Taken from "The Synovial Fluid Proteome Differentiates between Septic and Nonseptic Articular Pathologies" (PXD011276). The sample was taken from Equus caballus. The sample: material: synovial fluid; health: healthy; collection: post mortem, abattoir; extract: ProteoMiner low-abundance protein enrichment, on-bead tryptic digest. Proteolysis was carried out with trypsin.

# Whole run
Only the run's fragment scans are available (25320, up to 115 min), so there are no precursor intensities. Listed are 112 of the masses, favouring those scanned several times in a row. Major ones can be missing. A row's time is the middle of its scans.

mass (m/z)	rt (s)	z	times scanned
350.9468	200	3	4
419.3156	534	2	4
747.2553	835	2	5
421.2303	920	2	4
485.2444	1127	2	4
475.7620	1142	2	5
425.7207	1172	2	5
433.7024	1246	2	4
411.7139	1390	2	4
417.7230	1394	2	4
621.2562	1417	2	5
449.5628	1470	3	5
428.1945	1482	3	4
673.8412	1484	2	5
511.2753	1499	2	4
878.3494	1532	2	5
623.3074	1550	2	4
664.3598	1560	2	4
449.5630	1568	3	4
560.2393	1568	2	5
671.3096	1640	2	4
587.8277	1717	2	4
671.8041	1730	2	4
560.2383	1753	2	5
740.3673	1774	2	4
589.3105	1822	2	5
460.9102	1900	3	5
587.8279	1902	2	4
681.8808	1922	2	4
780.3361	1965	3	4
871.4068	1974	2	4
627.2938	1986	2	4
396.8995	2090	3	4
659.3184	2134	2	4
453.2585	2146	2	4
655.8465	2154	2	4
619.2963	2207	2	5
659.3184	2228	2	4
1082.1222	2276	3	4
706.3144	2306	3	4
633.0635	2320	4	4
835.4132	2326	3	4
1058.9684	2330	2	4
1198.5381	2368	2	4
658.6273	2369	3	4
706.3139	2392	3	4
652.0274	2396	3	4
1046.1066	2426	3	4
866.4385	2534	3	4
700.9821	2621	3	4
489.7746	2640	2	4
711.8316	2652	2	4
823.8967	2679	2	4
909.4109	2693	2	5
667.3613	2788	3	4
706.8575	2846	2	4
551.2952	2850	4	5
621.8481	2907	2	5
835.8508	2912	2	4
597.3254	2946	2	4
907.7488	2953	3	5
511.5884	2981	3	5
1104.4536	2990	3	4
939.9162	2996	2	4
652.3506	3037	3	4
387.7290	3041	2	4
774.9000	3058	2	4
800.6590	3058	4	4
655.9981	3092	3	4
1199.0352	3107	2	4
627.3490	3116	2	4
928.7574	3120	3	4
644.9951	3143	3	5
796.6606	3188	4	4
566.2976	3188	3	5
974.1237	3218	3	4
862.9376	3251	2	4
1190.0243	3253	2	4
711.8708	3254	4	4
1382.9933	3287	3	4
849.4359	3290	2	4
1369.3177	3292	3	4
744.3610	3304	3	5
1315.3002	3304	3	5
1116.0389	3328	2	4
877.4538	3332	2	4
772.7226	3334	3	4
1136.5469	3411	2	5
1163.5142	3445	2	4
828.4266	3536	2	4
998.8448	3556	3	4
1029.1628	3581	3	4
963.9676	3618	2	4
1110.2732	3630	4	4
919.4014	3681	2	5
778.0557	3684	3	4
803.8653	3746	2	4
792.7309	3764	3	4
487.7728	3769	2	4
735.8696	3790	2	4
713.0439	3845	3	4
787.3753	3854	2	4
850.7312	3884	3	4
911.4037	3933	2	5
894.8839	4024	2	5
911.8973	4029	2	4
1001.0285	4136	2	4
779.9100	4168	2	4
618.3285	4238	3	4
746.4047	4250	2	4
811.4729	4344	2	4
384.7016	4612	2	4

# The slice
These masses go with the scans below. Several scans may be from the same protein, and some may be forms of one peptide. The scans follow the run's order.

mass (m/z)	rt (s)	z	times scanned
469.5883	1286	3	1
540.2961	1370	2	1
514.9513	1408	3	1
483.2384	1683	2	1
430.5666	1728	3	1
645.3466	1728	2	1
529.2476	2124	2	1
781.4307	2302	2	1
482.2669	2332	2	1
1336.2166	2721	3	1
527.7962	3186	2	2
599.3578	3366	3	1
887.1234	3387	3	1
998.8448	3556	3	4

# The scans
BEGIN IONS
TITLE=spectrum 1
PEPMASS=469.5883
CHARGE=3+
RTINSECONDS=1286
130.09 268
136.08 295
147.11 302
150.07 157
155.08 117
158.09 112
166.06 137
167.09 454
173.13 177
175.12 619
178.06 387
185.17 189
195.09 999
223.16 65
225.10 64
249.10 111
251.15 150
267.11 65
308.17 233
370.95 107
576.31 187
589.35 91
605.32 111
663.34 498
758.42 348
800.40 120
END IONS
Fragment annotation:
* 175.12 = y1+ +R
* 576.31 = y5+
* 663.34 = y6+ +S
* 800.40 = y7+ +H
* 195.09 = b2+ +GH
* 308.17 = b3+ +L
* 158.09 = y1-NH3+
* 589.35 = b6-H2O+
* 167.09 = a2+
* 223.16 = internal-HL-CO
* 225.10 = internal-HS
* 251.15 = internal-HL
Best hit: GHLVSIHSSSLNR, high, 99%

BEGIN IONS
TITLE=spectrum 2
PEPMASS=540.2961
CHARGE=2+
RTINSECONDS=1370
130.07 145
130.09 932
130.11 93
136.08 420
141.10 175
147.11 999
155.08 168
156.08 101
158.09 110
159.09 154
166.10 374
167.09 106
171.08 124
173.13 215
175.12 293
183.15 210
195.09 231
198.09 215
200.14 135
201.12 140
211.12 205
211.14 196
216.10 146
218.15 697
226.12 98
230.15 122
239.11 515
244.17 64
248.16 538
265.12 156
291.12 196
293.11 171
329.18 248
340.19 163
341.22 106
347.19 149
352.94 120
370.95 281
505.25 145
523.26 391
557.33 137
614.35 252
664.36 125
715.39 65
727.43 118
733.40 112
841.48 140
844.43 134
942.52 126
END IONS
Fragment annotation:
* 147.11 = y1+ +K
* 218.15 = y2+ +A
* 347.19 = y3+ +E
* 557.33 = y5+ +PL
* 614.35 = y6+ +G
* 727.43 = y7+ +L
* 841.48 = y8+ +N
* 942.52 = y9+ +T
* 239.11 = b2+ +HT
* 523.26 = b5+ +NLG
* 733.40 = b7+ +PL
* 130.09 = y1-NH3+
* 200.14 = y2-H2O+
* 201.12 = y2-NH3+
* 329.18 = y3-H2O+
* 505.25 = b5-H2O+
* 715.39 = b7-H2O+
* 844.43 = b8-H2O+
* 211.12 = a2+
* 155.08 = internal-GP
* 183.15 = internal-PL-CO
* 198.09 = internal-TN-H2O
* 211.14 = internal-PL
* 216.10 = internal-TN
* 340.19 = internal-PLE
Best hit: HTNLGPLEAK, high, 99%

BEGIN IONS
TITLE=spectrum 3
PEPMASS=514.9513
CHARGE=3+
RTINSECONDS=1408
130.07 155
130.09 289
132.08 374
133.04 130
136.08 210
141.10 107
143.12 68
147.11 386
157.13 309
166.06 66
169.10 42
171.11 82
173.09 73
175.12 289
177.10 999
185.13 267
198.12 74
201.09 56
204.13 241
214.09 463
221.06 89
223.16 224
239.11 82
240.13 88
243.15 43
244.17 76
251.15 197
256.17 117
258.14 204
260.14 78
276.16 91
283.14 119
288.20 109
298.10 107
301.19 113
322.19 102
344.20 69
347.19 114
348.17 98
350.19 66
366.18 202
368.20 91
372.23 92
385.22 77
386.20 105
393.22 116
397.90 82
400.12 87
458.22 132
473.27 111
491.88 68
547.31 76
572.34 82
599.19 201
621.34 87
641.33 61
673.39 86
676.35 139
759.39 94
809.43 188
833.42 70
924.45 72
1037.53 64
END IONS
Fragment annotation:
* 147.11 = y1+ +K
* 641.33 = y5+
* 809.43 = y7+ +PA
* 924.45 = y8+ +D
* 1037.53 = y9+ +I
* 185.13 = b2+ +IA
* 256.17 = b3+ +A
* 130.09 = y1-NH3+
* 258.14 = y2-NH3+
* 385.22 = y3-H2O+
* 386.20 = y3-NH3+
* 157.13 = a2+
* 322.19 = internal-AIH
* 366.18 = internal-HID
* 393.22 = internal-AAIH
Best hit: IAAIHIDPATHQQK, high, 99%

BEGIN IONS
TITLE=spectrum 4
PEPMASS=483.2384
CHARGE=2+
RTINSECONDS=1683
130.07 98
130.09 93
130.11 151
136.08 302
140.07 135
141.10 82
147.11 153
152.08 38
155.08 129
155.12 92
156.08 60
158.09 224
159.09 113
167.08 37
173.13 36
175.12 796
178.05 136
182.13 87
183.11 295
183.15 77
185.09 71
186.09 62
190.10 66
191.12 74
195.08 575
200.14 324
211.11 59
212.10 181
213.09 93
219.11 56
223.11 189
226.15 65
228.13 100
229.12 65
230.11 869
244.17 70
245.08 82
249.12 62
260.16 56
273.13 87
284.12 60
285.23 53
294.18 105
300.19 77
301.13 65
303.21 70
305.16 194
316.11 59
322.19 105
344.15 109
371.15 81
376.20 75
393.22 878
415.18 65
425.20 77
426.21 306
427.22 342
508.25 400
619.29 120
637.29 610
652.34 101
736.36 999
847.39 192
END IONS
Fragment annotation:
* 175.12 = y1+ +R
* 322.19 = y2+ +F
* 393.22 = y3+ +A
* 508.25 = y4+ +D
* 637.29 = y5+ +E
* 736.36 = y6+ +V
* 230.11 = b2+ +TQ
* 158.09 = y1-NH3+
* 305.16 = y2-NH3+
* 376.20 = y3-NH3+
* 619.29 = y5-H2O+
* 847.39 = y7-NH3+
* 212.10 = b2-H2O+
* 213.09 = b2-NH3+
* 191.12 = internal-AF-CO
* 200.14 = internal-QV-CO
* 211.11 = internal-VE-H2O
* 219.11 = internal-AF
* 228.13 = internal-QV
* 229.12 = internal-VE
* 245.08 = internal-ED
* 316.11 = internal-EDA
* 344.15 = internal-VED
* 415.18 = internal-VEDA
Best hit: TQVEDAFR, high, 99%

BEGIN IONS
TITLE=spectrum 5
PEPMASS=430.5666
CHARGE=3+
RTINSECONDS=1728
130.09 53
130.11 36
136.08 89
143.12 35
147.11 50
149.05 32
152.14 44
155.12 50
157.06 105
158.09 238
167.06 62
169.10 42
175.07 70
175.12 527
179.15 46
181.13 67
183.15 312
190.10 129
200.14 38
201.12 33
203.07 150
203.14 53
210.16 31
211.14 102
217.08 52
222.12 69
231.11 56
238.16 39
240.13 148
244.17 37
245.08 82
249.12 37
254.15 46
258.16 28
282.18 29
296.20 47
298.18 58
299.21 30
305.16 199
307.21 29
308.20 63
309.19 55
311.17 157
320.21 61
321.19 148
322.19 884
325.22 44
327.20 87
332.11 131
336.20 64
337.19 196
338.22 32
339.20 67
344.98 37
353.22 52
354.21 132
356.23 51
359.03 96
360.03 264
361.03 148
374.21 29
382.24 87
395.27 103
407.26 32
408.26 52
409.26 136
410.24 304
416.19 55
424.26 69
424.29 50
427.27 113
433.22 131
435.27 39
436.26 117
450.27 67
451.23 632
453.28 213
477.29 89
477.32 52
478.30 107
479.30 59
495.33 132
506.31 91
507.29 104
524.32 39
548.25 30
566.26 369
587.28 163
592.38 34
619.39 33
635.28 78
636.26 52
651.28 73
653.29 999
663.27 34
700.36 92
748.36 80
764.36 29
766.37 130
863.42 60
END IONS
Fragment annotation:
* 175.12 = y1+ +R
* 322.19 = y2+ +F
* 451.23 = y3+ +E
* 566.26 = y4+ +D
* 653.29 = y5+ +S
* 766.37 = y6+ +L
* 863.42 = y7+ +P
* 356.23 = b3+ +QKV
* 427.27 = b4+ +A
* 524.32 = b5+ +P
* 158.09 = y1-NH3+
* 305.16 = y2-NH3+
* 433.22 = y3-H2O+
* 548.25 = y4-H2O+
* 635.28 = y5-H2O+
* 636.26 = y5-NH3+
* 748.36 = y6-H2O+
* 240.13 = b2-NH3+
* 338.22 = b3-H2O+
* 339.20 = b3-NH3+
* 409.26 = b4-H2O+
* 410.24 = b4-NH3+
* 506.31 = b5-H2O+
* 507.29 = b5-NH3+
* 254.15 = b5-NH3++
* 619.39 = b6-H2O+
* 169.10 = internal-AP
* 175.07 = internal-SD-CO
* 183.15 = internal-PL-CO
* 201.12 = internal-LS
* 203.07 = internal-SD
* 211.14 = internal-PL
* 217.08 = internal-DE-CO
* 245.08 = internal-DE
* 282.18 = internal-APL
* 298.18 = internal-PLS
* 299.21 = internal-KVA
* 332.11 = internal-SDE
Best hit: QKVAPLSDEFR, high, 99%

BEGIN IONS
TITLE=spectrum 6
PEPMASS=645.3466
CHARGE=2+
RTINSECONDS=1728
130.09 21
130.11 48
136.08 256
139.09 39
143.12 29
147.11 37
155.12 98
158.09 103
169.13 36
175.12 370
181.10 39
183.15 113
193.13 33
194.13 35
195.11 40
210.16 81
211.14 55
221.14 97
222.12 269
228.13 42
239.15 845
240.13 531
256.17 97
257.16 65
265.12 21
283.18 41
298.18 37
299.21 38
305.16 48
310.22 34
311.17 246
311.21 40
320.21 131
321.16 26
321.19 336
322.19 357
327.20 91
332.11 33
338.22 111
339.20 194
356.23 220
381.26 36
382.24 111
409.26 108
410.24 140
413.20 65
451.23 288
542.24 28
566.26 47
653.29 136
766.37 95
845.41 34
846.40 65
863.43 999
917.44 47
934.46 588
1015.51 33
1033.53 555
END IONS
Same neutral mass as scan 5, in a different charge state and at about the same time. The peaks in common include that scan's b3+, y1+, y2+, y3+, y4+, y5+, y6+ and y7+.
Fragment annotation:
* 175.12 = y1+ +R
* 322.19 = y2+ +F
* 451.23 = y3+ +E
* 566.26 = y4+ +D
* 653.29 = y5+ +S
* 766.37 = y6+ +L
* 863.43 = y7+ +P
* 934.46 = y8+ +A
* 1033.53 = y9+ +V
* 257.16 = b2+ +QK
* 356.23 = b3+ +V
* 158.09 = y1-NH3+
* 305.16 = y2-NH3+
* 845.41 = y7-H2O+
* 846.40 = y7-NH3+
* 917.44 = y8-NH3+
* 1015.51 = y9-H2O+
* 239.15 = b2-H2O+
* 240.13 = b2-NH3+
* 338.22 = b3-H2O+
* 339.20 = b3-NH3+
* 409.26 = b4-H2O+
* 410.24 = b4-NH3+
* 183.15 = internal-PL-CO
* 211.14 = internal-PL
* 298.18 = internal-PLS
* 299.21 = internal-KVA
* 332.11 = internal-SDE
* 413.20 = internal-PLSD
* 542.24 = internal-PLSDE
Best hit: QKVAPLSDEFR, high, 99%

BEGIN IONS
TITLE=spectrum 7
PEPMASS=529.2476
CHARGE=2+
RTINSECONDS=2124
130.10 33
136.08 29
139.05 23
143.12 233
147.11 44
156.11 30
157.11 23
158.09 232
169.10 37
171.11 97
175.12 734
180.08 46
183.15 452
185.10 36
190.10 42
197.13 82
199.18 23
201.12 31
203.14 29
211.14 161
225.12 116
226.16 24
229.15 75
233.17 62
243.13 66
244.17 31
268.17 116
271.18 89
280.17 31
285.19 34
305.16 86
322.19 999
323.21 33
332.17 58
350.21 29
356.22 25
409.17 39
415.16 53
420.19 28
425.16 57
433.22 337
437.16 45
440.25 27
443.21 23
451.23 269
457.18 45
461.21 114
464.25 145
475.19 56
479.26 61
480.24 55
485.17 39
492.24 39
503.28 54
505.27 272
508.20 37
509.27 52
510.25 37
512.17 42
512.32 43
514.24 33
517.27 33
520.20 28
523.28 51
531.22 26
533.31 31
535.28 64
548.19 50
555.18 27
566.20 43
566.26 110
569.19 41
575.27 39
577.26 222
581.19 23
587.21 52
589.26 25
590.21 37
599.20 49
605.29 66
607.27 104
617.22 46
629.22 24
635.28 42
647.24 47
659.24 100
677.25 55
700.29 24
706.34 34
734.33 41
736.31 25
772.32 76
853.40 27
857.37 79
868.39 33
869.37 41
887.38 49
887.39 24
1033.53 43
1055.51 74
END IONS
Against scan 5, the neutral mass is about 232.20 Da lighter. The peaks in common include that scan's y1+, y2+ and y3+.
Fragment annotation:
* 175.12 = y1+ +R
* 322.19 = y2+ +F
* 451.23 = y3+ +E
* 590.21 = y4+ +D[Cation:Al]
* 677.25 = y5+ +S
* 887.39 = y7+ +PL
* 171.11 = b2+ +VA
* 268.17 = b3+ +P
* 607.27 = b6+ +LSD[Cation:Al]
* 736.31 = b7+ +E
* 157.11 = y1-H2O+
* 158.09 = y1-NH3+
* 305.16 = y2-NH3+
* 433.22 = y3-H2O+
* 659.24 = y5-H2O+
* 772.32 = y6-H2O+
* 869.37 = y7-H2O+
* 589.26 = b6-H2O+
* 143.12 = a2+
* 169.10 = internal-AP
* 183.15 = internal-PL-CO
* 201.12 = internal-LS
* 211.14 = internal-PL
* 437.16 = internal-PLSD[Cation:Al]
* 566.20 = internal-PLSD[Cation:Al]E
Best hit: VAPLSDEFR + an aluminium ion in place of three protons (+23.958 Da) (site open), fairly high, 90%

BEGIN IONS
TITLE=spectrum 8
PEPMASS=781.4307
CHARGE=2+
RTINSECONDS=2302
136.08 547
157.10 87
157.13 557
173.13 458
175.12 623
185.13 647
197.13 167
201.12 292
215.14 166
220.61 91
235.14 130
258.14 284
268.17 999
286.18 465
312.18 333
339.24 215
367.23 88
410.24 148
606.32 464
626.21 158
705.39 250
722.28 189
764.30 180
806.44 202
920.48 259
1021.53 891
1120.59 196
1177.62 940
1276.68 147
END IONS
Fragment annotation:
* 175.12 = y1+ +R
* 606.32 = y6+
* 705.39 = y7+ +V
* 806.44 = y8+ +T
* 920.48 = y9+ +N
* 1021.53 = y10+ +T
* 1120.59 = y11+ +V
* 1177.62 = y12+ +G
* 1276.68 = y13+ +V
* 185.13 = b2+ +AL
* 286.18 = b3+ +T
* 268.17 = b3-H2O+
* 367.23 = b4-H2O+
* 157.13 = a2+
* 157.10 = internal-VG
* 173.13 = internal-TV-CO
* 197.13 = internal-LT-H2O
* 201.12 = internal-TV
* 215.14 = internal-LT
* 258.14 = internal-TVG
Best hit: ALTVGVTNTVGSSISR, high, 99%

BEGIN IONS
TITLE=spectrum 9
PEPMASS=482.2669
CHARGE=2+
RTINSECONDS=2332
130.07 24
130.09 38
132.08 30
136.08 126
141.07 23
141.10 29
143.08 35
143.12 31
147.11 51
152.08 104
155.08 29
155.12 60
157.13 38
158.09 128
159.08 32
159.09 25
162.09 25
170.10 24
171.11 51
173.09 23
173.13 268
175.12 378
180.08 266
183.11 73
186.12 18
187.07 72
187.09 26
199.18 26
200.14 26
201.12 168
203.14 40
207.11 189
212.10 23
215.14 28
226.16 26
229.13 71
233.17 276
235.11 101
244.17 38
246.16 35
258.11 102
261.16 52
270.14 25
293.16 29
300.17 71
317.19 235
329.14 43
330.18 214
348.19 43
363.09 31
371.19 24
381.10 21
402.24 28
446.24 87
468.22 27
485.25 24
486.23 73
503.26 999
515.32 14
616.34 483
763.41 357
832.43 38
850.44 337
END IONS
Fragment annotation:
* 175.12 = y1+ +R
* 246.16 = y2+ +A
* 503.26 = y4+ +EQ
* 616.34 = y5+ +L
* 763.41 = y6+ +F
* 201.12 = b2+ +SL
* 348.19 = b3+ +F
* 158.09 = y1-NH3+
* 229.13 = y2-NH3+
* 485.25 = y4-H2O+
* 486.23 = y4-NH3+
* 183.11 = b2-H2O+
* 330.18 = b3-H2O+
* 173.13 = a2+
* 233.17 = internal-LF-CO
* 258.11 = internal-EQ
* 261.16 = internal-LF
* 329.14 = internal-EQA
* 371.19 = internal-LEQ
Best hit: SLFLEQAR, fairly high, 90%; or LSFLEQAR, very low, 10%
The peaks leave doubt about the order of one residue pair.

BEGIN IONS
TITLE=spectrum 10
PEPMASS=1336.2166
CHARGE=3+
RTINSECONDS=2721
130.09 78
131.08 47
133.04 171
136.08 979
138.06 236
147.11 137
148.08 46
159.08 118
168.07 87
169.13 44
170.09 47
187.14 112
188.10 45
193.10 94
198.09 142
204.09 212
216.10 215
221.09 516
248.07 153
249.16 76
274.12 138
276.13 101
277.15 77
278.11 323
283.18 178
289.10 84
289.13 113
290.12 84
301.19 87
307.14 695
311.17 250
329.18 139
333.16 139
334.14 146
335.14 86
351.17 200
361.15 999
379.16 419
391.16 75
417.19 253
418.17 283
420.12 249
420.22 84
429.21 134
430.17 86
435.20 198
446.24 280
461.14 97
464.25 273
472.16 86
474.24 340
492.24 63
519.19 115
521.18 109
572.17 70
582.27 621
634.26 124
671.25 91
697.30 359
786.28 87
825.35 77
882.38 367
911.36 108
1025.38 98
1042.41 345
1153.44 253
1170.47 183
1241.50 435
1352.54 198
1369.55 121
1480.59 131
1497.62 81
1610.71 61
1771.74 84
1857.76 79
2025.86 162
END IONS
Fragment annotation:
* 147.11 = y1+ +K
* 307.14 = y2+ +C[Carbamidomethyl]
* 435.20 = y3+ +Q
* 582.27 = y4+ +F
* 697.30 = y5+ +D
* 825.35 = y6+ +Q
* 882.38 = y7+ +G
* 1042.41 = y8+ +C[Carbamidomethyl]
* 1170.47 = y9+ +Q
* 1241.50 = y10+ +A
* 1369.55 = y11+ +Q
* 1497.62 = y12+ +Q
* 1610.71 = y13+ +L
* 1857.76 = y15+ +SC[Carbamidomethyl]
* 2025.86 = y17+ +PA
* 221.09 = b2+ +YG
* 278.11 = b3+ +G
* 379.16 = b4+ +T
* 492.24 = b5+ +I
* 911.36 = b9+
* 130.09 = y1-NH3+
* 289.13 = y2-H2O+
* 290.12 = y2-NH3+
* 417.19 = y3-H2O+
* 418.17 = y3-NH3+
* 1025.38 = y8-NH3+
* 1153.44 = y9-NH3+
* 1352.54 = y11-NH3+
* 1480.59 = y12-NH3+
* 361.15 = b4-H2O+
* 474.24 = b5-H2O+
* 634.26 = b6-H2O+
* 193.10 = a2+
* 351.17 = a4+
* 464.25 = a5+
* 131.08 = internal-GT-CO
* 159.08 = internal-GT
* 198.09 = internal-GGT-H2O
* 216.10 = internal-GGT
* 248.07 = internal-C[Carbamidomethyl]S
* 274.12 = internal-IC[Carbamidomethyl]
* 276.13 = internal-FQ
* 289.10 = internal-QC[Carbamidomethyl]
* 329.18 = internal-GGTI
* 391.16 = internal-QDF
* 420.12 = internal-C[Carbamidomethyl]SGD
* 430.17 = internal-WDQ
* 461.14 = internal-C[Carbamidomethyl]GQD
* 472.16 = internal-SC[Carbamidomethyl]HS
* 133.04 = Imm-C(cam)
* 136.08 = Imm-Y
Best hit: YGGTIC[Carbamidomethyl]SGDVWDQASC[Carbamidomethyl]HSPASC[Carbamidomethyl]LQQAQC[Carbamidomethyl]GQDFQC[Carbamidomethyl]K, high, 99%

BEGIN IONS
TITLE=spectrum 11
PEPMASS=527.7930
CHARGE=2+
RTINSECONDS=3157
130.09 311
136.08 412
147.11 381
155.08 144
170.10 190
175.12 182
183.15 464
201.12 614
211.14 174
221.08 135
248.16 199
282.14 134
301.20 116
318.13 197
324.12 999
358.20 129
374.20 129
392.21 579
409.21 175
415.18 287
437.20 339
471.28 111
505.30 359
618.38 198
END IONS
Fragment annotation:
* 147.11 = y1+ +K
* 248.16 = y2+ +T
* 392.21 = y4+ +GS
* 505.30 = y5+ +I
* 618.38 = y6+ +L
* 324.12 = b3+ +[Gln->pyro-Glu]-QDP
* 437.20 = b4+ +L
* 130.09 = y1-NH3+
* 374.20 = y4-H2O+
* 409.21 = a4+
* 183.15 = internal-PL-CO
* 211.14 = internal-PL
Best hit: [Gln->pyro-Glu]-QDPLLIGSTK, high, 99%

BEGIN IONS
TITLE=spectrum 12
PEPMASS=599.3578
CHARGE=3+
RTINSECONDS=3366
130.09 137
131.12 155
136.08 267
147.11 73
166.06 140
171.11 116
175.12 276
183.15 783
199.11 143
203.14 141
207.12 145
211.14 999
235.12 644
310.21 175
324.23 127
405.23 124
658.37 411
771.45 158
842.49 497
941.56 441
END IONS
Fragment annotation:
* 175.12 = y1+ +R
* 658.37 = y5+
* 771.45 = y6+ +L
* 842.49 = y7+ +A
* 941.56 = y8+ +V
* 211.14 = b2+ +LP
* 324.23 = b3+ +L
* 183.15 = a2+
* 171.11 = internal-VA
* 199.11 = internal-PT
* 207.12 = internal-PH-CO
* 235.12 = internal-PH
* 310.21 = internal-PLV
* 405.23 = internal-PHVA
Best hit: LPLVPTPHVALPC[Carbamidomethyl]LLR, fairly high, 90%

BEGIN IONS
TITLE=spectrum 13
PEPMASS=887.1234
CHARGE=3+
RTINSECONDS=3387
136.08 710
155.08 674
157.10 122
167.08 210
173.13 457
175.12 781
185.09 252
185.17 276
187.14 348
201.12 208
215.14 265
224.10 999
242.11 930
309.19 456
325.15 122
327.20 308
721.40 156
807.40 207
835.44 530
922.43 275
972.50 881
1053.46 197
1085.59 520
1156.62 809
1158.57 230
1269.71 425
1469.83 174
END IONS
Fragment annotation:
* 175.12 = y1+ +R
* 721.40 = y6+
* 835.44 = y7+ +N
* 972.50 = y8+ +H
* 1085.59 = y9+ +L
* 1156.62 = y10+ +A
* 1269.71 = y11+ +L
* 1469.83 = y13+ +SL
* 155.08 = b2+ +GP
* 242.11 = b3+ +S
* 224.10 = b3-H2O+
* 157.10 = internal-PS-CO
* 167.08 = internal-PS-H2O
* 173.13 = internal-SI-CO
* 185.09 = internal-PS
* 187.14 = internal-IT-CO
* 201.12 = internal-SI
* 215.14 = internal-IT
* 136.08 = Imm-Y
Best hit: GPSITLDTAC[Carbamidomethyl]SSSLLALHNAYQAIR, fairly high, 90%

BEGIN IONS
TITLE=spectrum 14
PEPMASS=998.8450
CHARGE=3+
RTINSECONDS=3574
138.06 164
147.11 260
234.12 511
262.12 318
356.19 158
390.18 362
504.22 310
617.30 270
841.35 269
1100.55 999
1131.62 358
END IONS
Fragment annotation:
* 147.11 = y1+ +K
* 1100.55 = y10+
* 262.12 = b2+ +NF
* 390.18 = b3+ +Q
* 504.22 = b4+ +N
* 617.30 = b5+ +I
* 234.12 = a2+
* 356.19 = internal-QNI
Best hit: NFQNIFPPSATLHLSNIPPSISEDDLK, low, 60%

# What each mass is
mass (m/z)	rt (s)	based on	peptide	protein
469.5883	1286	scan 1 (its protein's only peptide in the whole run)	GHLVSIHSSSLNR	C-type lectin domain-containing protein (A0A3Q2I1Y5) (rests on one peptide)
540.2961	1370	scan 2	HTNLGPLEAK	C8A
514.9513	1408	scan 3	IAAIHIDPATHQQK	FASN
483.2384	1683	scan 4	TQVEDAFR	FASN
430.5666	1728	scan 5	QKVAPLSDEFR	APOA1
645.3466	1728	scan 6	QKVAPLSDEFR	APOA1
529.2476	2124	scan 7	VAPLSDEFR with an aluminium ion in place of three protons (+23.958 Da); the site is not settled	APOA1
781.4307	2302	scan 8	ALTVGVTNTVGSSISR	GFPT2
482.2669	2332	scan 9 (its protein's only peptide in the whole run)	SLFLEQAR	TET3 (rests on one peptide)
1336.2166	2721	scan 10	YGGTIC[Carbamidomethyl]SGDVWDQASC[Carbamidomethyl]HSPASC[Carbamidomethyl]LQQAQC[Carbamidomethyl]GQDFQC[Carbamidomethyl]K	C8A
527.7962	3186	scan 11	[Gln->pyro-Glu]-QDPLLIGSTK	FASN
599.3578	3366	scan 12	LPLVPTPHVALPC[Carbamidomethyl]LLR	FASN
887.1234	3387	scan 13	GPSITLDTAC[Carbamidomethyl]SSSLLALHNAYQAIR	FASN
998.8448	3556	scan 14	NFQNIFPPSATLHLSNIPPSISEDDLK (uncertain)	PTBP1, if the peptide is right

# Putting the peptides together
- Scans 2 and 10: 2 peptides of Complement C8 alpha chain (C8A, A0A5F5PQS3). These scans cover residues 72-106 and 475-484 of its 589 residues.
- Scans 3, 4, 11, 12 and 13: 5 peptides of Fatty acid synthase (FASN, F7DDN1). These scans cover residues 230-254, 395-404, 488-503, 1134-1147 and 1916-1923 of its 2594 residues.
- Scans 5, 6 and 7: 2 peptides of Apolipoprotein A-I (APOA1, A0A3Q2KK07). These scans cover residues 118-128 of its 244 residues.